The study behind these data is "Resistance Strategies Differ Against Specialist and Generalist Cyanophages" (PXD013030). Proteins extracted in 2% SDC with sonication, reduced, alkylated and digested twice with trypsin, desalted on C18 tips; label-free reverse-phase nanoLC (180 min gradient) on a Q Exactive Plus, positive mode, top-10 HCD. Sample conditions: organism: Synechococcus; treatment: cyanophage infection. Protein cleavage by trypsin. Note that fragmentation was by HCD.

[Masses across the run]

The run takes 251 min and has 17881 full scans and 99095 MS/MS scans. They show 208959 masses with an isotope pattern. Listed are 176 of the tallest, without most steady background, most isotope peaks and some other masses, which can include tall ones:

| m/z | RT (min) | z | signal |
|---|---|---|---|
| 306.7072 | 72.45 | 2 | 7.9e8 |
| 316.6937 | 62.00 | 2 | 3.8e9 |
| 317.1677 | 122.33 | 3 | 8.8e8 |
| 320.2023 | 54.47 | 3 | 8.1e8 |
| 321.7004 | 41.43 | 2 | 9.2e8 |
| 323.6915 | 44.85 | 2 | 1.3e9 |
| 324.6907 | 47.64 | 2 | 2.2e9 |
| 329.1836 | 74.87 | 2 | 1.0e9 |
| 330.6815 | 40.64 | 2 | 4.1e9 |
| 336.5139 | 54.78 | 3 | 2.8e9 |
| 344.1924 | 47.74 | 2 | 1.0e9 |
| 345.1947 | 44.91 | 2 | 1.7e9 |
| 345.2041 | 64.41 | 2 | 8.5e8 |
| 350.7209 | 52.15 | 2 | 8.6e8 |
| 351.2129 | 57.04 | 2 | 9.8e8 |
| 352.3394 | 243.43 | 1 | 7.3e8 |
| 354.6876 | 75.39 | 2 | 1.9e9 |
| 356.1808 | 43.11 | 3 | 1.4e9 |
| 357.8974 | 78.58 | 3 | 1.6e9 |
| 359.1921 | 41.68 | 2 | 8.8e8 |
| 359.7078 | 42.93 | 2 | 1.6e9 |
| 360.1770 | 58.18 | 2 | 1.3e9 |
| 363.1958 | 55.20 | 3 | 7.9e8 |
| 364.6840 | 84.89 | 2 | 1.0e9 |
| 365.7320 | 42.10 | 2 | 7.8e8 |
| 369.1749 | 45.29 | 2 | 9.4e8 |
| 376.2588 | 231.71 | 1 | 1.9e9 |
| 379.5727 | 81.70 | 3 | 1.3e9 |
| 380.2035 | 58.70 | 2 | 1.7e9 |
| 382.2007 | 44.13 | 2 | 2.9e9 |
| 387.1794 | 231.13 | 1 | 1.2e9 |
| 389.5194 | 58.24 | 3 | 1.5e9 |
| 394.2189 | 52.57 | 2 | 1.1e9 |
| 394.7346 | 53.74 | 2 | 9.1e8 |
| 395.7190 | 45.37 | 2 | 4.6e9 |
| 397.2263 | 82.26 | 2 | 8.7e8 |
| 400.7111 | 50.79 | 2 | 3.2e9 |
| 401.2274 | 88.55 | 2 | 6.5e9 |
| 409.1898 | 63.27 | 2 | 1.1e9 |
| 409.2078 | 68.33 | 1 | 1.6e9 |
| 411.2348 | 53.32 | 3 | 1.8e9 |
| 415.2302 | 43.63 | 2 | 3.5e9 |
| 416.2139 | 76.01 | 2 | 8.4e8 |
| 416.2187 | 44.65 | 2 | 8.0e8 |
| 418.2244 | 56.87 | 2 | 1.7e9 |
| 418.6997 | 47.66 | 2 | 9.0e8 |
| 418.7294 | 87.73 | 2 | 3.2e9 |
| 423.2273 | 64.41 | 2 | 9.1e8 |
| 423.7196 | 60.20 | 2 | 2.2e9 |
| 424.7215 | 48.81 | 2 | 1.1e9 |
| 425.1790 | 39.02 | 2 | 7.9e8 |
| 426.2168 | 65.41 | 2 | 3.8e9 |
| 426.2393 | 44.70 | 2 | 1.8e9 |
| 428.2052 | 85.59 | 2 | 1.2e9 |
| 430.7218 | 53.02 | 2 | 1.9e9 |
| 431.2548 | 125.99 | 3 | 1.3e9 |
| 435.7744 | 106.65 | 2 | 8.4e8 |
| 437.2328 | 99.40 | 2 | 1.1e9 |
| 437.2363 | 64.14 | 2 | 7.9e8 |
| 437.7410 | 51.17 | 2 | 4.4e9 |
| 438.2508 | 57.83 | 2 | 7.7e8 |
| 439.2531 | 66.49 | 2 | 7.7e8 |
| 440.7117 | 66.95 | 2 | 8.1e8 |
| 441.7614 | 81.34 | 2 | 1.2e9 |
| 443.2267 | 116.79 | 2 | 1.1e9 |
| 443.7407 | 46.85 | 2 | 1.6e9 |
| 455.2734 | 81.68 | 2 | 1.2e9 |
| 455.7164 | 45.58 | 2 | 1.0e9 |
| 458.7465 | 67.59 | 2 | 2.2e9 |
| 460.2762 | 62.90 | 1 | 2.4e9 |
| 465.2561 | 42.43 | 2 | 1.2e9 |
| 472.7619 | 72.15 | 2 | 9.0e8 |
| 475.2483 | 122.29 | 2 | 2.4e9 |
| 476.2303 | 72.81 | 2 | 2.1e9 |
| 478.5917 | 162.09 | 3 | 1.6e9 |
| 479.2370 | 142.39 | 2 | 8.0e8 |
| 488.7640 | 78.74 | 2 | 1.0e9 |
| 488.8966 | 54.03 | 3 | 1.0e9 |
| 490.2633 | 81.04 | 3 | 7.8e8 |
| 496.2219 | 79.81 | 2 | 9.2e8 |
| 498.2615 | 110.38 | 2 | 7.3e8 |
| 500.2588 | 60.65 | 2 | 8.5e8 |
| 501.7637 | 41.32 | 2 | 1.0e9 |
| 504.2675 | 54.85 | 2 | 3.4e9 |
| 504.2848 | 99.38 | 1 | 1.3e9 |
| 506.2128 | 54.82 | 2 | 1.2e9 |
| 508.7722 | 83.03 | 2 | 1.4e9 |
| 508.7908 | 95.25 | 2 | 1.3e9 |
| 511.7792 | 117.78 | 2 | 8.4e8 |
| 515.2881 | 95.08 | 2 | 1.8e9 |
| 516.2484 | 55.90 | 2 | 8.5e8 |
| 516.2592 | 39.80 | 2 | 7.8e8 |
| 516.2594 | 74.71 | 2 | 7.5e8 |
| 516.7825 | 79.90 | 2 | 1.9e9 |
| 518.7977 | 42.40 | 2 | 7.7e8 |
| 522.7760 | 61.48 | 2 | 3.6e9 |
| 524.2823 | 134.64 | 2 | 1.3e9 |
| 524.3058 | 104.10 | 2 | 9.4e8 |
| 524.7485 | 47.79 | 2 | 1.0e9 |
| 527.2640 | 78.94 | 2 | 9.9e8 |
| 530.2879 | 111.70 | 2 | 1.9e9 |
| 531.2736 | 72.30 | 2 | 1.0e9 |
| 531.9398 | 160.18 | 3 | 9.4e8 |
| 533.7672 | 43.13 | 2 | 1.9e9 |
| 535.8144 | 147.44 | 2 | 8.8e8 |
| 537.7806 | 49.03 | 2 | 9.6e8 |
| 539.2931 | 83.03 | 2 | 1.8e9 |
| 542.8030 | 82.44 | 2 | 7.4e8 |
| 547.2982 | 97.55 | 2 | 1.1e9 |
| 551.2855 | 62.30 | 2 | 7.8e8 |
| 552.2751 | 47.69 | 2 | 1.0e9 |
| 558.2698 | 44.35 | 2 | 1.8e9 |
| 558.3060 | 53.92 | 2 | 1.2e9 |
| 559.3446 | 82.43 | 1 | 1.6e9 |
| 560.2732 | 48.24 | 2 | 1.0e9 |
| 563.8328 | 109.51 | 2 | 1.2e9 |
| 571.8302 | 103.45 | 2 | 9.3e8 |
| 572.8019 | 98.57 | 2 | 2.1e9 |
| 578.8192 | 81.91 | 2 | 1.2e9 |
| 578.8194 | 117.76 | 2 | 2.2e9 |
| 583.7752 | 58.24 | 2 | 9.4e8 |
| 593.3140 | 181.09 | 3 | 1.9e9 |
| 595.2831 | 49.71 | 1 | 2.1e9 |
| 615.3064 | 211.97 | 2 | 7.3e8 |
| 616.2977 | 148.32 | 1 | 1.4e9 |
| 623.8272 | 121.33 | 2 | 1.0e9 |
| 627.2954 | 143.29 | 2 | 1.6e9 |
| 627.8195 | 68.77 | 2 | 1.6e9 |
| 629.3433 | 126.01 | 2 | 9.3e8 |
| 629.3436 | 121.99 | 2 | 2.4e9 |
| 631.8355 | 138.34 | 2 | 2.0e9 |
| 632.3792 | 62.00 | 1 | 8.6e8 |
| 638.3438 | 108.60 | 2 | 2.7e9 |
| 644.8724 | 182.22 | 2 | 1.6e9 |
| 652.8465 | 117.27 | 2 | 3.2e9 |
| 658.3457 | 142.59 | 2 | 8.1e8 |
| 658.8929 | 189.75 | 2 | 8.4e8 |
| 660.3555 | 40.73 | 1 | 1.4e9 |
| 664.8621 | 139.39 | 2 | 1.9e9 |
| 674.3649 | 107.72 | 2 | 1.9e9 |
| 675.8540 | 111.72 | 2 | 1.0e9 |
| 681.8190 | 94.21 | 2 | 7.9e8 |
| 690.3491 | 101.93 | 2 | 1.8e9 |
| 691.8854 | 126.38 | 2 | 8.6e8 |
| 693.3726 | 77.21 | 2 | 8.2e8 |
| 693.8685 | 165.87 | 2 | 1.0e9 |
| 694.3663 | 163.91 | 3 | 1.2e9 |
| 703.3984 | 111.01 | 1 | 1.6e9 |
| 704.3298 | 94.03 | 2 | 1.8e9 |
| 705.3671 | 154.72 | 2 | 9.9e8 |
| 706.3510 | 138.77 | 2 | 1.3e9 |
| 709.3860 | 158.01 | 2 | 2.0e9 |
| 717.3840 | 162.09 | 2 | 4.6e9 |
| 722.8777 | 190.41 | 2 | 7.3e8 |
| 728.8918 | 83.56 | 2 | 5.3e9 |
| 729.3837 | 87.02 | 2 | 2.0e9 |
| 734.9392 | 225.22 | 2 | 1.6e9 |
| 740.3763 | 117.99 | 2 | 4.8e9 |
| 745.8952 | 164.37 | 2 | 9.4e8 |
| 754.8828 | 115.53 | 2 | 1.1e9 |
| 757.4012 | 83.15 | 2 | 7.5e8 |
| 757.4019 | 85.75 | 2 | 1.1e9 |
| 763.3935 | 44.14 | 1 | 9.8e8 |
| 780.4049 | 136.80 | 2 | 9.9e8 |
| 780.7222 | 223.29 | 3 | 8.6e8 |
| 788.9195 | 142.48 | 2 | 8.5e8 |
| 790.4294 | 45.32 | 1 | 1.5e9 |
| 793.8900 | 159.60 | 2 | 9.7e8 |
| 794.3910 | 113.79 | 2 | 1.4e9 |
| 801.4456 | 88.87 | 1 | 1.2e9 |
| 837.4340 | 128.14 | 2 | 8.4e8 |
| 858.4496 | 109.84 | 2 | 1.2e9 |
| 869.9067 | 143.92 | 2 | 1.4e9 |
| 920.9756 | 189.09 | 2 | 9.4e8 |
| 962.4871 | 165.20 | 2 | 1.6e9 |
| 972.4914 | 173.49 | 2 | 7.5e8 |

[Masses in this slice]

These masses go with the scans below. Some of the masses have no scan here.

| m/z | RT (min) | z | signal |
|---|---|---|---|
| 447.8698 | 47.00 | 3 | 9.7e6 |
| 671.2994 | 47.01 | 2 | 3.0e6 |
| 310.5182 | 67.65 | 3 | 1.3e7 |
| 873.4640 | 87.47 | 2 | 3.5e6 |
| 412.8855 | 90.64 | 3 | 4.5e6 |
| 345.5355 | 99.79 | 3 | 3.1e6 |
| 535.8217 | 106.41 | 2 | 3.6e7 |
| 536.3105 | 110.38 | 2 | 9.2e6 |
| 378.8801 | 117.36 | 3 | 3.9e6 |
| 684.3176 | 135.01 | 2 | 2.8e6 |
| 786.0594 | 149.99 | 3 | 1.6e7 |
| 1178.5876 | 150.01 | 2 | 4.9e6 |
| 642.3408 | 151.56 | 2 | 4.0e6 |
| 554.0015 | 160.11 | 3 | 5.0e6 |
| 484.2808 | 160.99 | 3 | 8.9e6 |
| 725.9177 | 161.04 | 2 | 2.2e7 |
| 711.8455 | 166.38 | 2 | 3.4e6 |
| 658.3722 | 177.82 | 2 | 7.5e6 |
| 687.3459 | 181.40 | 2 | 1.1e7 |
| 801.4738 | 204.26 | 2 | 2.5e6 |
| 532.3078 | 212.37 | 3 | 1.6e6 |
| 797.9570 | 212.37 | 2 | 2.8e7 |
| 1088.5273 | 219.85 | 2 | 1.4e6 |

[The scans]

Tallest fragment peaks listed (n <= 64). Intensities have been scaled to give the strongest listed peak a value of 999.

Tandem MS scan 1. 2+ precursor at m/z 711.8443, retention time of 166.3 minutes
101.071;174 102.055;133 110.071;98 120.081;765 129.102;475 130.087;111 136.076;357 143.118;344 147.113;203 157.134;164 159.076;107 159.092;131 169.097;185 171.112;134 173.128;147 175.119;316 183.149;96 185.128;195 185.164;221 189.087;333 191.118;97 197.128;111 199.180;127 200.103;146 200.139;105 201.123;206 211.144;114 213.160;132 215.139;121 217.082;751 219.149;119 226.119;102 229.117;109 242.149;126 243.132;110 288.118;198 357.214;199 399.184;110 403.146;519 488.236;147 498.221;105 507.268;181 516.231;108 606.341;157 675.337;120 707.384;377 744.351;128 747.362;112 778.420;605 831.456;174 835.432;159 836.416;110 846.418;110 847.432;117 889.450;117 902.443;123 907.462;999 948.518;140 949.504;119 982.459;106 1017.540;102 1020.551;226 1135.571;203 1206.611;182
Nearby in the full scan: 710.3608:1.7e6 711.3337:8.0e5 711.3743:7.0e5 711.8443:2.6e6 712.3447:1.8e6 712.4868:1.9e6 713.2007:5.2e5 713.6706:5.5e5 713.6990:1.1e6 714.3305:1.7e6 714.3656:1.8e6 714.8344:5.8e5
Peak labels: y_1+ 175.12, y_4+ 507.27, y_5+ 606.34, y_6+ 707.38, y_7+ 778.42, y_8+ 907.46, y_9+ 1020.55, y_10+ 1135.57, y_11+ 1206.61, b_2+ 217.08, b_3+ 288.12, b_4+ 403.15, b_5+ 516.23, y_8-H2O+ 889.45, b_5-H2O+ 498.22, a_2+ 189.09, a_5+ 488.24, internal TV-CO 173.13, internal TV 201.12, internal IE-CO 215.14, internal DI 229.12, internal IE 243.13, imm. E 102.06, imm. F 120.08
Best match: SEADIEATVNAFR
Probability: 99%

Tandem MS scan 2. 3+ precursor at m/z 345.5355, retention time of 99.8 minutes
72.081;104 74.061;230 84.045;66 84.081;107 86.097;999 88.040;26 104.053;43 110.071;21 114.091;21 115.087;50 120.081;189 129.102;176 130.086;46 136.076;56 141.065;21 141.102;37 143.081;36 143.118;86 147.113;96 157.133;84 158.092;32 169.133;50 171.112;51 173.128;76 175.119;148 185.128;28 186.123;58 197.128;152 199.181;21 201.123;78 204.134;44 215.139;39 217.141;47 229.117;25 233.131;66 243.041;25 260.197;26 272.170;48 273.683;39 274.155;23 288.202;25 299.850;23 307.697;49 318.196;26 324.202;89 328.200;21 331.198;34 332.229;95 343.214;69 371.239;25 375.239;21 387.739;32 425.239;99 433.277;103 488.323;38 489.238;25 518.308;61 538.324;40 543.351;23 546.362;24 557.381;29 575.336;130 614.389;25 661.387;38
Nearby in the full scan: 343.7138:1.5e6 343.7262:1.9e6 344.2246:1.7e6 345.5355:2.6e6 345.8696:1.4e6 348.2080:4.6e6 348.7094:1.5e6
Peak labels: y_1+ 147.11, y_1++ 74.06, y_3+ 332.23, y_4+ 433.28, y_4++ 217.14, y_5+ 546.36, y_5++ 273.68, y_6+ 661.39, y_6++ 331.20, y_7++ 387.74, b_4+ 489.24, y_1-H2O+ 129.10, y_1-NH3+ 130.09, b_2-CH4SO+ 197.13, b_4-CH4SO+ 425.24, b_5-CH4SO+ 538.32, a_2+ 233.13, precursor-CH4SO+++ 324.20, internal GK 186.12, internal LD-CO 201.12, internal LT 215.14, internal LD 229.12, imm. K-NH3 84.08, imm. L/I 86.10, imm. D 88.04, imm. M 104.05
Best match: M(ox)LLDLTGKK
Probability: 98%

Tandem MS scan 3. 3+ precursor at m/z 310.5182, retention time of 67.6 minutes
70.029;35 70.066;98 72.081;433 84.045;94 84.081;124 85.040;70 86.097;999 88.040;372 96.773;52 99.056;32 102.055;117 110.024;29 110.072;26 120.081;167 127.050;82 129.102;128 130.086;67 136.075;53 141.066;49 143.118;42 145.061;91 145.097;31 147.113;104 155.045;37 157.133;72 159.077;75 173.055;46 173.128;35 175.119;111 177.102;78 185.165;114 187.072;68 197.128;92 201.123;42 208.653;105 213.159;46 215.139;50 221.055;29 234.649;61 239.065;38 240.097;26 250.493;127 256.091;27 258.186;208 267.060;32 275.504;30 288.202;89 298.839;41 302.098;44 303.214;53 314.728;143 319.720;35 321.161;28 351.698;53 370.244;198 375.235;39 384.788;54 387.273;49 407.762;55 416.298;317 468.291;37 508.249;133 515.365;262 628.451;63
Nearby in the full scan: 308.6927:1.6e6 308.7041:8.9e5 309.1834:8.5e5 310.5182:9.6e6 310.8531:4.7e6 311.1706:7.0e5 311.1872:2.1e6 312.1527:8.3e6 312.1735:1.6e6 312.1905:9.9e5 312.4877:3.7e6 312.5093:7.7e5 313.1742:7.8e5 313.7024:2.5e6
Peak labels: y_1+ 147.11, y_2+ 303.21, y_3+ 416.30, y_3++ 208.65, y_4+ 515.37, y_4++ 258.19, y_7++ 407.76, b_2+ 173.06, y_1-H2O+ 129.10, y_1-NH3+ 130.09, y_6-H2O++ 370.24, b_2-H2O+ 155.05, a_1+ 88.04, a_2+ 145.06, internal VI-CO 185.17, internal VI 213.16, imm. V 72.08, imm. E-H2O 84.05, imm. K-NH3 84.08, imm. L/I 86.10, imm. E 102.06
Best match: DGIEVIRK
Probability: 50%
Other candidates: DGEIVIRK [45%]
These differ by one swap of neighbours.

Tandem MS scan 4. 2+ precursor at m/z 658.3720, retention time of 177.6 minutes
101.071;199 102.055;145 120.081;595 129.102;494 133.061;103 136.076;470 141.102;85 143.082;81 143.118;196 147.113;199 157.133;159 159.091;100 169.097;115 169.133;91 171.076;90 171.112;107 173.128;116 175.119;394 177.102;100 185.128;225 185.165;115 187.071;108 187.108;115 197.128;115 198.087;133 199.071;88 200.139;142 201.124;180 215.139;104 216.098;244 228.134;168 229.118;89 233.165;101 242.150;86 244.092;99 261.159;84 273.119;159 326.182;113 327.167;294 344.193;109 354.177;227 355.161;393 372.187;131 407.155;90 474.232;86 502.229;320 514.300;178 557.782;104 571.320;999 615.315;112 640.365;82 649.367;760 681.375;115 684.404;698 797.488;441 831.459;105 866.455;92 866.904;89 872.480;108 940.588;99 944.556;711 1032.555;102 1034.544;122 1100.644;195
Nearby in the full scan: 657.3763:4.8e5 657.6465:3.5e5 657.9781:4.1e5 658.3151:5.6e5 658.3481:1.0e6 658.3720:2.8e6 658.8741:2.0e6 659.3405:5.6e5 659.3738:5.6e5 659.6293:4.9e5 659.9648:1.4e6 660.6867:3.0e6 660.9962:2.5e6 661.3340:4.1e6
Peak labels: y_1+ 175.12, y_4+ 514.30, y_5+ 571.32, y_6+ 684.40, y_7+ 797.49, y_8+ 944.56, y_10+ 1100.64, b_2+ 216.10, b_3+ 273.12, b_4+ 372.19, b_2-H2O+ 198.09, b_2-NH3+ 199.07, b_4-H2O+ 354.18, b_4-NH3+ 355.16, b_5-NH3+ 502.23, b_6-NH3+ 615.32, a_1+ 101.07, a_4+ 344.19, precursor-H2O++ 649.37, internal IG-CO 143.12, internal IG 171.11, internal FL-CO 233.17, internal FL 261.16, imm. E 102.06, imm. F 120.08
Best match: QSGVFLIGPLER
Probability: 99%

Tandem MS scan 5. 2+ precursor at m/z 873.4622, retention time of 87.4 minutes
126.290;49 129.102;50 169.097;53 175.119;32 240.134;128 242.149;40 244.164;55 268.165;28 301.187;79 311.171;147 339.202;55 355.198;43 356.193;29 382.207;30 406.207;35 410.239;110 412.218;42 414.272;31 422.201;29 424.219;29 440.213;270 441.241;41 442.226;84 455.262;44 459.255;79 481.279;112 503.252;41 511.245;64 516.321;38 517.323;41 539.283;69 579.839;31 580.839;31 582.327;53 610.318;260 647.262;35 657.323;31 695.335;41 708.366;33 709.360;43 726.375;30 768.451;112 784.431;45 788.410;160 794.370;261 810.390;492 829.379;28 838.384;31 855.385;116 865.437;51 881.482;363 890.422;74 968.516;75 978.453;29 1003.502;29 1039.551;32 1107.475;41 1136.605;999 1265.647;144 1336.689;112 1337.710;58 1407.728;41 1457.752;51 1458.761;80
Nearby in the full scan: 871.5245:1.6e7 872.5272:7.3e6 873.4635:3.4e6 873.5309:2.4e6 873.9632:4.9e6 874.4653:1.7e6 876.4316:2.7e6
Peak labels: y_1+ 175.12, y_8+ 784.43, y_9+ 881.48, y_9++ 441.24, y_10+ 968.52, y_11+ 1039.55, y_12+ 1136.61, y_13+ 1265.65, y_14+ 1336.69, y_15+ 1407.73, y_17++ 788.41, b_3+ 268.17, b_4+ 339.20, b_5+ 410.24, b_6+ 481.28, b_7+ 610.32, b_10+ 865.44, a_7+ 582.33, internal AP 169.10, internal APA 240.13, internal APAA 311.17, internal PAATA 412.22, internal PAAAE 440.21
Best match: VAPAAAEPASPPPAATATR
Probability: 99%

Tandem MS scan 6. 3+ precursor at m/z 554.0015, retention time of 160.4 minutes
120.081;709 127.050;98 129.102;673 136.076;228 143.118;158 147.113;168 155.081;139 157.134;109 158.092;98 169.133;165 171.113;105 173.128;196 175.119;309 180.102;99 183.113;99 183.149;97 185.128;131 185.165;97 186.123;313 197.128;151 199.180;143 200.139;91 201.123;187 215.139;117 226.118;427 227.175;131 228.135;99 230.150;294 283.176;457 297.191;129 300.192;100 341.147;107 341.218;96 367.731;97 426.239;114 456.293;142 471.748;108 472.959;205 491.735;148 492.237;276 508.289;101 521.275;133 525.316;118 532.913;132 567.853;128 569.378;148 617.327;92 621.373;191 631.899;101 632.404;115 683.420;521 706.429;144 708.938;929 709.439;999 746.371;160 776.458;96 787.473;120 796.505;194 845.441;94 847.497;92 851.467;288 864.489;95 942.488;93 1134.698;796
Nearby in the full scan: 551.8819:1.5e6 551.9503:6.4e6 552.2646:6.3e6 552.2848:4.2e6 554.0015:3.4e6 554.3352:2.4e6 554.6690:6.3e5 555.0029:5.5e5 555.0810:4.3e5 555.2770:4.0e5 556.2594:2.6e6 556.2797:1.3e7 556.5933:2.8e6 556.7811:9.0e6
Peak labels: y_3+ 300.19, y_4+ 456.29, y_5+ 569.38, y_6+ 683.42, y_7+ 796.51, y_11+ 1134.70, y_11++ 567.85, y_12++ 631.90, y_14++ 708.94, y_14+++ 472.96, b_10+ 864.49, y_2-H2O+ 185.13, b_2-H2O+ 127.05, b_3-H2O+ 226.12, b_6-H2O+ 508.29, internal PGK 283.18, internal LLN 341.22, y_12++ isotope 632.40, y_14++ isotope 709.44
Best match: GSVPGKPGALLNIRPAL
Probability: 99%

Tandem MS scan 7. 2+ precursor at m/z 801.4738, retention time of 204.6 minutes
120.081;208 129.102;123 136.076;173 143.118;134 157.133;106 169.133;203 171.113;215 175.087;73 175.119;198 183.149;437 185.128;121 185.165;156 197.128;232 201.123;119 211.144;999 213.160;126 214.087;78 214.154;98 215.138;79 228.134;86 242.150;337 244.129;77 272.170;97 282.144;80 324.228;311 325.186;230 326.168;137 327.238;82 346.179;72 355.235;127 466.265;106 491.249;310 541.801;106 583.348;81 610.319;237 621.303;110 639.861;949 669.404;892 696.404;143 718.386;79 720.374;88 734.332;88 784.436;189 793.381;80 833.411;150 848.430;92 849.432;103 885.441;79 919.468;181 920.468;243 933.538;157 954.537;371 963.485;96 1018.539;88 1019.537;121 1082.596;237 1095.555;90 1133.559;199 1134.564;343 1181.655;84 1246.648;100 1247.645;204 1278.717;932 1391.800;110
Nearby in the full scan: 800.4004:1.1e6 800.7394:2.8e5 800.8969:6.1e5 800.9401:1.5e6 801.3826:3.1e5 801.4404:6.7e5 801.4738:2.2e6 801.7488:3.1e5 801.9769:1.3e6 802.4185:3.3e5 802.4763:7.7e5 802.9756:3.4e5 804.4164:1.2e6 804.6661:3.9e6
Peak labels: y_1+ 175.12, y_3+ 346.18, y_6+ 669.40, y_7+ 784.44, y_9+ 954.54, y_10+ 1082.60, y_10++ 541.80, y_11+ 1181.66, y_12+ 1278.72, y_12++ 639.86, y_13+ 1391.80, y_13++ 696.40, b_2+ 211.14, b_3+ 324.23, b_9+ 933.54, a_2+ 183.15, internal GL-CO 143.12, internal PV-CO 169.13, internal GL 171.11, internal PV 197.13, internal VQ 228.13, internal PVQ 325.19, internal LDP 326.17, internal PVQGLD 610.32
Best match: LPIPVQGLDPLLNGR
Probability: 99%

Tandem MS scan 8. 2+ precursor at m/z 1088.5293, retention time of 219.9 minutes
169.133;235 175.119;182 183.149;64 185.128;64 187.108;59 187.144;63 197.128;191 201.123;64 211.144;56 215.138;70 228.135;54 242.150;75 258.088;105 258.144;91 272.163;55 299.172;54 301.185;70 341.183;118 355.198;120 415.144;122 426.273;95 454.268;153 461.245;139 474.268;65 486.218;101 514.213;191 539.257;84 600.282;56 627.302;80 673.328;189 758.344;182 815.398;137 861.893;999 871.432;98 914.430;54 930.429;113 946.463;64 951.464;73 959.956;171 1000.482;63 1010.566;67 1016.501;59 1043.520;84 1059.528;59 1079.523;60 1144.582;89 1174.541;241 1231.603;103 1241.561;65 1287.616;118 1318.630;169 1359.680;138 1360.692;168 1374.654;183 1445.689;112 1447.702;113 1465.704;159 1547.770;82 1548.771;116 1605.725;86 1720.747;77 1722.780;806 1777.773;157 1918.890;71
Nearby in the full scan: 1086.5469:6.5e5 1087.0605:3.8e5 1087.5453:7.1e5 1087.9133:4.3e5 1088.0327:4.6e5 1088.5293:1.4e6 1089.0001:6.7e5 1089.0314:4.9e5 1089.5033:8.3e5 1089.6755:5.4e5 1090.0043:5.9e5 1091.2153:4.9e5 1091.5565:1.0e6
Peak labels: y_1+ 175.12, y_4+ 539.26, y_6+ 815.40, y_7+ 930.43, y_8+ 1043.52, y_9+ 1144.58, y_10+ 1231.60, y_11+ 1318.63, y_12+ 1465.70, y_14+ 1722.78, y_14++ 861.89, y_16+ 1918.89, y_16++ 959.96, y_17++ 1016.50, b_3+ 258.14, b_4+ 355.20, b_5+ 454.27, y_12-H2O+ 1447.70, a_5+ 426.27, precursor-H2O++ 1079.52, internal PV-CO 169.13, internal IP-CO 183.15, internal TL-CO 187.14, internal PV 197.13, internal IP 211.14, internal TL 215.14, internal IN 228.14
Best match: SGIPVPC(cam)FSSTLDYINSYR
Probability: 90%

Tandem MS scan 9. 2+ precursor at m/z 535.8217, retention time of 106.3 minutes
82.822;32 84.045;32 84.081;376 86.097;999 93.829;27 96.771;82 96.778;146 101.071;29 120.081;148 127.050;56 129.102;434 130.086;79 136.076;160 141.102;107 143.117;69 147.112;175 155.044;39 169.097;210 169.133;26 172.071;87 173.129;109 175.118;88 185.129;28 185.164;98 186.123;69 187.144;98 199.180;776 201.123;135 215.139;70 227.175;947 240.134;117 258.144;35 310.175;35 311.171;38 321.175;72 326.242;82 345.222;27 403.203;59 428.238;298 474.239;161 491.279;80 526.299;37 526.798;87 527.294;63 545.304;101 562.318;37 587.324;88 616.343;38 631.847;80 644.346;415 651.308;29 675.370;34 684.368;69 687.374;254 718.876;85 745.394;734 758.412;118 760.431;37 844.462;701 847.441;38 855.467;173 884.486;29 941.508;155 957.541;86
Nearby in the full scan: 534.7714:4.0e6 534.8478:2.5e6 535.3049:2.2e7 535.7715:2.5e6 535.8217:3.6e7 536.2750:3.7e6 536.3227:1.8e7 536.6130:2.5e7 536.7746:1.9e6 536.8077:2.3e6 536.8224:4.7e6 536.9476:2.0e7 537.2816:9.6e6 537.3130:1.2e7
Peak labels: y_1+ 175.12, y_3+ 403.20, y_4+ 474.24, y_5+ 587.32, y_6+ 644.35, y_7+ 745.39, y_8+ 844.46, y_9+ 957.54, b_2+ 227.18, b_3+ 326.24, a_2+ 199.18, internal VT-CO 173.13, internal IA 185.13, internal VT 201.12, internal VTG-H2O 240.13, internal VTG 258.14, imm. L/I 86.10
Best match: ILVTGIANNR
Probability: 99%

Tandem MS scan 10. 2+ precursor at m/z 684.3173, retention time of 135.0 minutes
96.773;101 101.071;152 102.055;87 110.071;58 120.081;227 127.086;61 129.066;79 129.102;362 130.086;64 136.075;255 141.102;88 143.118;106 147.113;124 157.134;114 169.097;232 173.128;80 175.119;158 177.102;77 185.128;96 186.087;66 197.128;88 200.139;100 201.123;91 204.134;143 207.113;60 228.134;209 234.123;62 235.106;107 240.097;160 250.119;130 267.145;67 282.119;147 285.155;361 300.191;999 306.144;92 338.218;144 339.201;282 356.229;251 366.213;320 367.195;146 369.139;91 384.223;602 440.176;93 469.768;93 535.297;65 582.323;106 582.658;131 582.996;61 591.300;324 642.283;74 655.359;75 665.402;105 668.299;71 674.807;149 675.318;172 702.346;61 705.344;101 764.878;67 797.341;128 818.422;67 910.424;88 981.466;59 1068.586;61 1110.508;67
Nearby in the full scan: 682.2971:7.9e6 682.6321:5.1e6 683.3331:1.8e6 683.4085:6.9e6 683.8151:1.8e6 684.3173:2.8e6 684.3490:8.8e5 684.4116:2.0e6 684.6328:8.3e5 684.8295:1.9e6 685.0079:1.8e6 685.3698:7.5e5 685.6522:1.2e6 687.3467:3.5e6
Peak labels: y_1+ 147.11, y_2+ 204.13, y_3+ 367.20, y_5+ 668.30, y_6+ 797.34, y_7+ 910.42, y_8+ 981.47, y_9+ 1110.51, y_1-H2O+ 129.10, y_1-NH3+ 130.09, b_2-NH3+ 240.10, b_3-NH3+ 369.14, b_4-NH3+ 440.18, a_1+ 101.07, precursor-H2O++ 674.81, imm. E 102.06, imm. Y 136.08
Best match: QQEALEDWYGK with an M+1 precursor
Probability: 99%

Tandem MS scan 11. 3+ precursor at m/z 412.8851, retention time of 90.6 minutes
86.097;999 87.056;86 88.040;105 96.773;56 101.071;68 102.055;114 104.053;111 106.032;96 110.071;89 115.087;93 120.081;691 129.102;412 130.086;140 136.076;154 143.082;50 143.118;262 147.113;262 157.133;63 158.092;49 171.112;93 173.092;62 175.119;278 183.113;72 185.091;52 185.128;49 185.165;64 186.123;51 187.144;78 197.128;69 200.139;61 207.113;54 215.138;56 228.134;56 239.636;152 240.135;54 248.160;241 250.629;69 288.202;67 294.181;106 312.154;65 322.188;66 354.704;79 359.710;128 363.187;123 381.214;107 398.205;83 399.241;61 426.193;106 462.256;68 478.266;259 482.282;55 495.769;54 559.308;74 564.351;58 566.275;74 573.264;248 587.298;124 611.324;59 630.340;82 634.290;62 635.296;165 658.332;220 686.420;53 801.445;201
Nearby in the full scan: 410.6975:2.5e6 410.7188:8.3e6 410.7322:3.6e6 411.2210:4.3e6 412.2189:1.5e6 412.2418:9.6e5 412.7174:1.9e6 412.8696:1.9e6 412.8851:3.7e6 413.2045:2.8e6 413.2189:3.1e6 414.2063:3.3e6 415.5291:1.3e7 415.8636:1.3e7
Peak labels: y_1+ 147.11, y_2+ 294.18, y_3+ 381.21, y_4+ 478.27, y_4++ 239.64, b_3+ 399.24, b_5+ 587.30, b_6+ 658.33, y_1-H2O+ 129.10, y_1-NH3+ 130.09, a_6+ 630.34, imm. L/I 86.10, imm. E 102.06, imm. M 104.05, imm. F 120.08
Best match: IREMGATPSFK
Probability: 99%

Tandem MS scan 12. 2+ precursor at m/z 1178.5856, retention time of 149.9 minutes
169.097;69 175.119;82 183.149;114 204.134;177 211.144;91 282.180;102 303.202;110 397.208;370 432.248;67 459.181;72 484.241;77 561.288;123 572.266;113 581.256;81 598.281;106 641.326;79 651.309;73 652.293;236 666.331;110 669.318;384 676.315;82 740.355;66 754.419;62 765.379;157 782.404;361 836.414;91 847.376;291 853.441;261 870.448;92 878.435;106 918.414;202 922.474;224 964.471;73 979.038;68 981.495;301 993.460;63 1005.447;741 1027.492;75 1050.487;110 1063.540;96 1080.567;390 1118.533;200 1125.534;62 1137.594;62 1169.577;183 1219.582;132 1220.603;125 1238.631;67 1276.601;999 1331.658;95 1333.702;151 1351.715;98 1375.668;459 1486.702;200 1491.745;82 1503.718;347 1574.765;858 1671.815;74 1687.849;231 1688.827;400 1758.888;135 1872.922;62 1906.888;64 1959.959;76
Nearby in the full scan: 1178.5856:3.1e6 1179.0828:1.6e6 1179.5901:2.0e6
Peak labels: y_2+ 204.13, y_3+ 303.20, y_4+ 432.25, y_5+ 561.29, y_6+ 676.32, y_8+ 847.38, y_9+ 918.41, y_10+ 1005.45, y_11+ 1118.53, y_12+ 1219.58, y_13+ 1276.60, y_14+ 1375.67, y_15+ 1503.72, y_16+ 1574.77, y_17+ 1687.85, y_18+ 1758.89, y_19+ 1872.92, y_20+ 1959.96, b_2+ 211.14, b_3+ 282.18, b_4+ 397.21, b_5+ 484.24, b_6+ 598.28, b_7+ 669.32, b_8+ 782.40, b_9+ 853.44, b_10+ 981.50, b_11+ 1080.57, b_12+ 1137.59, b_13+ 1238.63, b_14+ 1351.72, y_15-NH3+ 1486.70, b_6-NH3+ 581.26, b_7-H2O+ 651.31, b_7-NH3+ 652.29, b_8-NH3+ 765.38, b_9-NH3+ 836.41, b_10-NH3+ 964.47, b_11-NH3+ 1063.54, b_14-H2O+ 1333.70, a_2+ 183.15, a_7+ 641.33, precursor-H2O++ 1169.58
Best match: PIADSNAIAQVGTISAGNDEEVGK
Probability: 99%

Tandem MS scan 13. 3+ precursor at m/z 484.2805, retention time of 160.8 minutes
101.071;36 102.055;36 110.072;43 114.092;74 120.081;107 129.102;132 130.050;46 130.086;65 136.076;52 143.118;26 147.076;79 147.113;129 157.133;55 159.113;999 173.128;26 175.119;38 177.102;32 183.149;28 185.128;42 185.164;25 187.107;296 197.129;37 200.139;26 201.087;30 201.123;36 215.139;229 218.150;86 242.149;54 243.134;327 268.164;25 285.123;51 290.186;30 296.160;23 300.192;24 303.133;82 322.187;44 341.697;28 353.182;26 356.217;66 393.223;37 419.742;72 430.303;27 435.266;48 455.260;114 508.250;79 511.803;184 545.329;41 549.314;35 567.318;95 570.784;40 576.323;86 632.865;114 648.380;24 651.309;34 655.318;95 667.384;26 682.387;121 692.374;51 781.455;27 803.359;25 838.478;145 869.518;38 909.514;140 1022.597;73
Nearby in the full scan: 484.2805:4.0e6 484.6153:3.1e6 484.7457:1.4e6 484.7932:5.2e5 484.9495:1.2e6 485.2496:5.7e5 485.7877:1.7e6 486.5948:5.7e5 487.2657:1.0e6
Peak labels: y_1+ 147.11, y_2+ 218.15, y_4+ 430.30, y_5+ 545.33, y_6+ 682.39, y_6++ 341.70, y_7+ 781.46, y_8+ 838.48, y_8++ 419.74, y_9+ 909.51, y_9++ 455.26, y_10+ 1022.60, y_10++ 511.80, y_11++ 576.32, y_12++ 632.87, b_2+ 187.11, b_3+ 300.19, y_1-H2O+ 129.10, y_1-NH3+ 130.09, y_2-H2O+ 200.14, y_2-NH3+ 201.12, y_11-H2O++ 567.32, a_2+ 159.11, internal LA-CO 157.13, internal LA 185.13, internal LE-CO 215.14, internal LAG 242.15, internal LE 243.13, internal LEL 356.22, imm. E 102.06, imm. H 110.07
Best match: SVLELAGVHDVLAK
Probability: 99%

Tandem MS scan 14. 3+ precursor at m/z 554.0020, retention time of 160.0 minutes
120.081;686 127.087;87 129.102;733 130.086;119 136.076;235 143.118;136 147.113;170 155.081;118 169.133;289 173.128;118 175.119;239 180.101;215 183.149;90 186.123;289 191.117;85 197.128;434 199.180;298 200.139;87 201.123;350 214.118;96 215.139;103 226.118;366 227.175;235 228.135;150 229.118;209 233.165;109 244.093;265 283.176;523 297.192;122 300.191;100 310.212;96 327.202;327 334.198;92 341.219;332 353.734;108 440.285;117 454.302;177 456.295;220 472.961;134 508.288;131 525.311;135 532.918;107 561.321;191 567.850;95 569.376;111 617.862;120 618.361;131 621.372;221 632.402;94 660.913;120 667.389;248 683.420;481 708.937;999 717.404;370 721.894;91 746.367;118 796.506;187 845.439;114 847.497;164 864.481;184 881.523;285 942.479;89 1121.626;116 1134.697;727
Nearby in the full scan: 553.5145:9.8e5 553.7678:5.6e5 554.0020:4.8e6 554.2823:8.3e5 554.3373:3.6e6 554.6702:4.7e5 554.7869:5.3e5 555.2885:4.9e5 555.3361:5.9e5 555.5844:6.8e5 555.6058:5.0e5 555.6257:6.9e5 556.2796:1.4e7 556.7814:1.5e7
The same precursor as scan 6 and at about the same time. The peaks in common include scan 6's y_4+, y_5+, y_6+, y_7+, y_11+, y_11++, y_14++ and y_14+++.
Peak labels: y_3+ 300.19, y_4+ 456.30, y_5+ 569.38, y_6+ 683.42, y_7+ 796.51, y_11+ 1134.70, y_11++ 567.85, y_14++ 708.94, y_14+++ 472.96, b_10+ 864.48, b_3-H2O+ 226.12, b_6-H2O+ 508.29, internal PGK 283.18, internal LLN 341.22, internal LLNI 454.30
Best match: GSVPGKPGALLNIRPAL
Probability: 90%

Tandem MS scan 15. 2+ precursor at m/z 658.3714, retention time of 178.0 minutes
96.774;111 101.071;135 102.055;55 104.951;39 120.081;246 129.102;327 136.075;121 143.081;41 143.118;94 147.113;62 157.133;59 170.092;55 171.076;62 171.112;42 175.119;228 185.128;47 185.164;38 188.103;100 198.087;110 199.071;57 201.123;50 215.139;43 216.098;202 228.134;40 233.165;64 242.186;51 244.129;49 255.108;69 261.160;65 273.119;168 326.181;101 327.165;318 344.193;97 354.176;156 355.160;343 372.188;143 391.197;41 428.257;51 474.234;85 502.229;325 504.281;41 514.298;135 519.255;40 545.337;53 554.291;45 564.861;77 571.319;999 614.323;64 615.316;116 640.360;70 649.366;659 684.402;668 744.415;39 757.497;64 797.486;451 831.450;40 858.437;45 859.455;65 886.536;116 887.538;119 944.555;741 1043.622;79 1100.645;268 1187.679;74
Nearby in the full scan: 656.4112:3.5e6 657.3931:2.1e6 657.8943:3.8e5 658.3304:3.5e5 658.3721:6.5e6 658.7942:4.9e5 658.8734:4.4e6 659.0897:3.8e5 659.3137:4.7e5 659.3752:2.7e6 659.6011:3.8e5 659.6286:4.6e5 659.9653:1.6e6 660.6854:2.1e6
The same precursor as scan 4 and at about the same time. Recurring here: scan 4's b_4+, y_1+, y_4+, y_5+, y_6+, y_7+, y_8+ and y_10+.
Peak labels: y_1+ 175.12, y_4+ 514.30, y_5+ 571.32, y_6+ 684.40, y_7+ 797.49, y_8+ 944.56, y_9+ 1043.62, y_10+ 1100.65, y_11+ 1187.68, b_2+ 216.10, b_3+ 273.12, b_4+ 372.19, b_5+ 519.26, y_5-NH3+ 554.29, b_2-H2O+ 198.09, b_2-NH3+ 199.07, b_3-H2O+ 255.11, b_4-H2O+ 354.18, b_4-NH3+ 355.16, b_5-NH3+ 502.23, b_6-H2O+ 614.32, b_6-NH3+ 615.32, a_1+ 101.07, a_2+ 188.10, a_4+ 344.19, precursor-H2O++ 649.37, internal IG-CO 143.12, internal IG 171.11, internal FL-CO 233.17, internal SGV 244.13, internal FL 261.16, internal SGVF 391.20, imm. E 102.06, imm. F 120.08
Best match: QSGVFLIGPLER
Probability: 99%

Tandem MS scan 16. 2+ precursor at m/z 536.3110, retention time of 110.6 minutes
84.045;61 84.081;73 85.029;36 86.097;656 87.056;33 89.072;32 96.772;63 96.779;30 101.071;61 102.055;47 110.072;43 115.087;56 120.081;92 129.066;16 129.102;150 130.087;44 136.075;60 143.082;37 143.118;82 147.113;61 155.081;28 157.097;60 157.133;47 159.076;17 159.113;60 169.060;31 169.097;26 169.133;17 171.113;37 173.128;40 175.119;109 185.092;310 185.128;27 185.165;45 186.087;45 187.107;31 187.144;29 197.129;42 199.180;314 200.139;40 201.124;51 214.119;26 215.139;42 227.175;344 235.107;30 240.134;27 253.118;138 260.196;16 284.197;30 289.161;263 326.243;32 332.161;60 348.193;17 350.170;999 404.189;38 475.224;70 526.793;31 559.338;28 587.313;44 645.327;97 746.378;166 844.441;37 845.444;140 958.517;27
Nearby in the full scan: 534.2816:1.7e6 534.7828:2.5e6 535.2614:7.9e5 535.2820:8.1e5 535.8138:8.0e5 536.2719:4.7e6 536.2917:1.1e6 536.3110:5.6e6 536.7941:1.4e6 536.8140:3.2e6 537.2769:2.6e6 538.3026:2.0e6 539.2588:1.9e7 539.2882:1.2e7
Relative to scan 9, the neutral mass is about 0.98 Da heavier. Recurring here: scan 9's b_2+, b_3+ and y_1+. Moved by the same mass: that scan's y_3+ to 404.19, y_4+ to 475.22, y_6+ to 645.33, y_7+ to 746.38, y_8+ to 845.44.
Peak labels: y_1+ 175.12, y_2+ 289.16, y_3+ 404.19, y_4+ 475.22, y_6+ 645.33, y_7+ 746.38, y_8+ 845.44, b_2+ 227.18, b_3+ 326.24, a_2+ 199.18, imm. L/I 86.10, imm. N 87.06
Best match: ILVTGIAN(deam)NR
Probability: 95%

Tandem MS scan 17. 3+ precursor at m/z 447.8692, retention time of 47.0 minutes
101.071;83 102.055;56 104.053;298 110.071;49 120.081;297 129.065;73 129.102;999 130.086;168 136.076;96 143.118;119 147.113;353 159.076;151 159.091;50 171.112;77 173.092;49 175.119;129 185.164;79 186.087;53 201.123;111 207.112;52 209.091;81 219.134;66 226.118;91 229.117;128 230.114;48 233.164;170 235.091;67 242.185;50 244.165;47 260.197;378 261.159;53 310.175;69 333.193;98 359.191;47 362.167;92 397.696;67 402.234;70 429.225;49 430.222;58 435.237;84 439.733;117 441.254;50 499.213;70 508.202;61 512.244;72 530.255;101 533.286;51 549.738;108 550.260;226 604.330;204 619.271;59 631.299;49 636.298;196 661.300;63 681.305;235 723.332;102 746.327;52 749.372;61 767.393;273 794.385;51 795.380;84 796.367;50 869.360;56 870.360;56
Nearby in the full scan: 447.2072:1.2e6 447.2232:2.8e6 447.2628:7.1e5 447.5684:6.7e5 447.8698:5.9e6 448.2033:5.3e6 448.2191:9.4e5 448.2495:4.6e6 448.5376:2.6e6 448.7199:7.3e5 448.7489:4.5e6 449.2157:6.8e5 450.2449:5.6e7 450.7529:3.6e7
Peak labels: y_1+ 147.11, y_3+ 435.24, y_4+ 550.26, y_5+ 681.31, y_7+ 869.36, y_9++ 499.21, y_10++ 549.74, b_3++ 173.09, b_6+ 530.26, b_7+ 661.30, y_1-H2O+ 129.10, y_1-NH3+ 130.09, b_2-H2O+ 226.12, b_6-H2O+ 512.24, internal GAG 186.09, internal TGA 230.11, imm. M 104.05, y_7+ isotope 870.36
Best match: DKTGAGMMDC(cam)KK
Probability: 99%

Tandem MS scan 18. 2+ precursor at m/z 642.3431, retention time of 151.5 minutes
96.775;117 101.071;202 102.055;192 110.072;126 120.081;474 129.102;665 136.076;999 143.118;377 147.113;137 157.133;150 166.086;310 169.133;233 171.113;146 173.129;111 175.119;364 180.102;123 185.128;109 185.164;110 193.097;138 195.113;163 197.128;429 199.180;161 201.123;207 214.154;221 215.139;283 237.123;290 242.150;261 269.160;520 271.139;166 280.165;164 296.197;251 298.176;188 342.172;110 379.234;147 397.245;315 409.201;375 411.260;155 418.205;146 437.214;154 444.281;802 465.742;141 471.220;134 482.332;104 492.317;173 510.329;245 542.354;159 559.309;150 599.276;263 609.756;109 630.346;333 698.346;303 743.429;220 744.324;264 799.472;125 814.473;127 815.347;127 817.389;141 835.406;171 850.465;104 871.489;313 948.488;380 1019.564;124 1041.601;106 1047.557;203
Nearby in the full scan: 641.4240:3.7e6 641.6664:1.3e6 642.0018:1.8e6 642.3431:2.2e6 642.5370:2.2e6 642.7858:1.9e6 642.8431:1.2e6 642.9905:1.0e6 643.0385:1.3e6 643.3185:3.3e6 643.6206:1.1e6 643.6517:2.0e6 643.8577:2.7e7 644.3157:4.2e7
Peak labels: y_1+ 166.09, y_2+ 237.12, b_7+ 835.41, b_7++ 418.21, b_8+ 948.49, b_9+ 1047.56, b_7-H2O+ 817.39, b_7-H2O++ 409.20, b_8-H2O++ 465.74, a_9+ 1019.56, imm. Q 101.07, imm. F 120.08, imm. Y 136.08
Best match: RSVYNQSLVAF
Probability: 45%

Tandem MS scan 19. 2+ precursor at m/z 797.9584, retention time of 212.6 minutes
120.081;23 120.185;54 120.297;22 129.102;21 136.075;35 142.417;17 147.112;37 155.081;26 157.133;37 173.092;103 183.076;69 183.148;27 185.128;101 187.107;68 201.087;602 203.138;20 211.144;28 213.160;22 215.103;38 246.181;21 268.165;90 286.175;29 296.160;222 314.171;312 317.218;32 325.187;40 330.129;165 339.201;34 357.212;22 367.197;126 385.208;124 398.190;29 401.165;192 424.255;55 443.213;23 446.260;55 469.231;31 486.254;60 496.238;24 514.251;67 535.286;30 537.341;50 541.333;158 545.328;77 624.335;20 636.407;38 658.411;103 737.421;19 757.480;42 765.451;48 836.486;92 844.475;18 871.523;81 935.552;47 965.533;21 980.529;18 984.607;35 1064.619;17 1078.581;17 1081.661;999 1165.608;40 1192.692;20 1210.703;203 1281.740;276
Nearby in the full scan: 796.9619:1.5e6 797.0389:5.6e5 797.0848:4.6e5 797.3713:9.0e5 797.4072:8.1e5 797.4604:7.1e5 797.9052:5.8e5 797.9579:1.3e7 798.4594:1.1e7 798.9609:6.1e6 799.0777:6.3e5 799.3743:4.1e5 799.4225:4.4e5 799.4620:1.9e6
Peak labels: y_1+ 147.11, y_2+ 246.18, y_3+ 317.22, y_4+ 446.26, y_5+ 545.33, y_6+ 658.41, y_7+ 757.48, y_8+ 871.52, y_9+ 984.61, y_10+ 1081.66, y_10++ 541.33, y_11+ 1210.70, y_12+ 1281.74, b_2+ 201.09, b_3+ 314.17, b_4+ 385.21, b_5+ 514.25, y_1-H2O+ 129.10, y_11-H2O+ 1192.69, b_2-H2O+ 183.08, b_3-H2O+ 296.16, b_4-H2O+ 367.20, b_5-H2O+ 496.24, a_2+ 173.09, a_3+ 286.18, a_4+ 357.21, a_5+ 486.25, internal AI-CO 157.13, internal PL-CO 183.15, internal AI 185.13, internal PL 211.14, internal VI 213.16, internal PLN 325.19, internal PLNV 424.26, internal PLNVI 537.34, internal PLNVIV 636.41
Best match: EAIAEPLNVIVEAVK
Probability: 99%

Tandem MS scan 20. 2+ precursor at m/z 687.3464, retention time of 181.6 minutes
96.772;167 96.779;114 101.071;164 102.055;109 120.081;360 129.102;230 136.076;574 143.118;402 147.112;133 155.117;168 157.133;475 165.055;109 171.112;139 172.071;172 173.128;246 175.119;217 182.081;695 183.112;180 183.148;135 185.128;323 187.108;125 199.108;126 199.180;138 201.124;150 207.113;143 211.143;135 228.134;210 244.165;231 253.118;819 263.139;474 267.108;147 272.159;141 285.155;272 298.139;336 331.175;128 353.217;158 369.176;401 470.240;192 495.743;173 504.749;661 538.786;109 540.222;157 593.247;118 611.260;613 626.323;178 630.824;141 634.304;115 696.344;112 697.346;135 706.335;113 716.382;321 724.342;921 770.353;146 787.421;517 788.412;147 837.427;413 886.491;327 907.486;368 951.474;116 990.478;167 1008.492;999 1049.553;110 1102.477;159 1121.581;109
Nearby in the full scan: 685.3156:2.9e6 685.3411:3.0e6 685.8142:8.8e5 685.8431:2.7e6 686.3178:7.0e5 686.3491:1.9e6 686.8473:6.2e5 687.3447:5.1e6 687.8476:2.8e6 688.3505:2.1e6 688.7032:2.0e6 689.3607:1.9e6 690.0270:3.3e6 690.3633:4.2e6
Peak labels: y_1+ 182.08, y_2+ 253.12, b_2+ 267.11, b_5+ 540.22, b_6+ 611.26, b_7+ 724.34, b_8+ 837.43, b_9+ 951.47, b_10+ 1008.49, b_10++ 504.75, b_11+ 1121.58, b_6-H2O+ 593.25, b_7-H2O+ 706.34, b_10-H2O+ 990.48, b_10-H2O++ 495.74, a_1+ 102.06, a_7+ 696.34, internal GI-CO 143.12, internal AI-CO 157.13, internal GI 171.11, internal NG 172.07, internal AI 185.13, internal LN 228.13, internal LNG 285.16, imm. Y 136.08
Best match: EHAMAAILNGIAY
Probability: 99%

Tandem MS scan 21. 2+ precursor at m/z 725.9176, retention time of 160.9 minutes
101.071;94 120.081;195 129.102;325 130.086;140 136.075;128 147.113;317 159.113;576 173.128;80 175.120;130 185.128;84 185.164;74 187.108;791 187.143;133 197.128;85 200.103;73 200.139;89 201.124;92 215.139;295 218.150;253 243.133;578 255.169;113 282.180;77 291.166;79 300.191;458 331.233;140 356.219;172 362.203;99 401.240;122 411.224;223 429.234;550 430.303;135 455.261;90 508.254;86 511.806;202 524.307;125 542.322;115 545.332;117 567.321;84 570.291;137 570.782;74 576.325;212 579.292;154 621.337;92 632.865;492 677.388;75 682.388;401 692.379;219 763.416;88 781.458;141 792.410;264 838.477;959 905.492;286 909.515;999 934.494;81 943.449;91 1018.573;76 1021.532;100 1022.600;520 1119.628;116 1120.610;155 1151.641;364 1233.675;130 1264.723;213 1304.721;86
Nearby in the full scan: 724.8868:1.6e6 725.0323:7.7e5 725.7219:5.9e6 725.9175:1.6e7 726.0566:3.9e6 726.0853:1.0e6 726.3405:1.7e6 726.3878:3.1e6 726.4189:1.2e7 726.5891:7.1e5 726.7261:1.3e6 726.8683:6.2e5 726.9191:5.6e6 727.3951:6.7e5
Same neutral mass as scan 13, at another charge and at about the same time. The peaks in common include that scan's y_7+, y_8+, y_9+, y_9++, y_10+, y_10++, y_11++ and y_12++.
Peak labels: y_1+ 147.11, y_2+ 218.15, y_3+ 331.23, y_4+ 430.30, y_5+ 545.33, y_6+ 682.39, y_7+ 781.46, y_8+ 838.48, y_9+ 909.52, y_9++ 455.26, y_10+ 1022.60, y_10++ 511.81, y_11+ 1151.64, y_11++ 576.33, y_12+ 1264.72, y_12++ 632.87, b_2+ 187.11, b_3+ 300.19, b_4+ 429.23, b_5+ 542.32, b_10+ 1021.53, b_12+ 1233.68, b_13+ 1304.72, y_1-H2O+ 129.10, y_1-NH3+ 130.09, y_2-H2O+ 200.14, y_2-NH3+ 201.12, y_11-H2O++ 567.32, b_3-H2O+ 282.18, b_4-H2O+ 411.22, b_5-H2O+ 524.31, a_2+ 159.11, a_4+ 401.24, internal LA 185.13, internal LEL 356.22
Best match: SVLELAGVHDVLAK
Probability: 99%
Another precursor seems to contribute: LENAKDNASITLLDTTIASGK (3+), giving b_2+ 243.13, y_3+ 291.17, y_4+ 362.20, y_8+ 792.41, y_9+ 905.49, b_9+ 943.45, y_10+ 1018.57, y_11+ 1119.63

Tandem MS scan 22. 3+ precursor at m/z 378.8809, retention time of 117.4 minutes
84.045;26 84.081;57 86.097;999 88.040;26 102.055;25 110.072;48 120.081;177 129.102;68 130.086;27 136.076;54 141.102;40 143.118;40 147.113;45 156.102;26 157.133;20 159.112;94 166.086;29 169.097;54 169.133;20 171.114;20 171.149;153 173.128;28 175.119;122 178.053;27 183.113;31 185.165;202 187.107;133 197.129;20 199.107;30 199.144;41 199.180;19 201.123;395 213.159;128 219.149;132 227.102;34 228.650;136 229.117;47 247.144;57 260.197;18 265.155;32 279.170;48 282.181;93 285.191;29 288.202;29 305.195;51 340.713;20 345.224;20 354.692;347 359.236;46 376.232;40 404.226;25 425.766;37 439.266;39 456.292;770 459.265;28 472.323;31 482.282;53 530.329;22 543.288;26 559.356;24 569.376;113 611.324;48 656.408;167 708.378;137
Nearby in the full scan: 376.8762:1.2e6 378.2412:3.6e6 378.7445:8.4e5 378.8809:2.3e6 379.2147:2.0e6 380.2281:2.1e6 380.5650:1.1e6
Peak labels: y_1+ 175.12, y_3+ 482.28, y_4+ 611.32, y_5+ 708.38, y_5++ 354.69, y_6++ 404.23, b_2+ 229.12, a_1+ 88.04, a_2+ 201.12, imm. E-H2O 84.05, imm. L/I 86.10, imm. E 102.06, imm. H 110.07
Best match: DIVVPEIH(cam)R
Probability: 70%

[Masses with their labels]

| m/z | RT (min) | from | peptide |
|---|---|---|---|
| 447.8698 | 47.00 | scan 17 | DKTGAGMMDC(cam)KK |
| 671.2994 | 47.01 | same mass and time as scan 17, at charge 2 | DKTGAGMMDC(cam)KK |
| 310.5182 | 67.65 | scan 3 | DGIEVIRK (uncertain) |
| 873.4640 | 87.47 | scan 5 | VAPAAAEPASPPPAATATR |
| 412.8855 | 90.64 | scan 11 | IREMGATPSFK |
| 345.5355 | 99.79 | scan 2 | M(ox)LLDLTGKK |
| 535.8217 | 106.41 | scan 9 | ILVTGIANNR |
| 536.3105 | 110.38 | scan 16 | ILVTGIAN(deam)NR |
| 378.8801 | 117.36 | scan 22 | DIVVPEIH(cam)R (uncertain) |
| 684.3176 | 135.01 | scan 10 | QQEALEDWYGK with an M+1 precursor |
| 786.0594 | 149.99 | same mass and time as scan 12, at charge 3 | PIADSNAIAQVGTISAGNDEEVGK |
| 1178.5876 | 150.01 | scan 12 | PIADSNAIAQVGTISAGNDEEVGK |
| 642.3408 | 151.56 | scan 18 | RSVYNQSLVAF (only a guess) |
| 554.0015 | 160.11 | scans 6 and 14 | GSVPGKPGALLNIRPAL |
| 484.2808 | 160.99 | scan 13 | SVLELAGVHDVLAK |
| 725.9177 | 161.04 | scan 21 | SVLELAGVHDVLAK |
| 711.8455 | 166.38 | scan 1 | SEADIEATVNAFR |
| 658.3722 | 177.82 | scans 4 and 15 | QSGVFLIGPLER |
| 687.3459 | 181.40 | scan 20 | EHAMAAILNGIAY |
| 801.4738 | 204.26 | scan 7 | LPIPVQGLDPLLNGR |
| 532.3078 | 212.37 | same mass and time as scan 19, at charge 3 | EAIAEPLNVIVEAVK |
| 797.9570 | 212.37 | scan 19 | EAIAEPLNVIVEAVK |
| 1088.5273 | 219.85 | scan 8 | SGIPVPC(cam)FSSTLDYINSYR |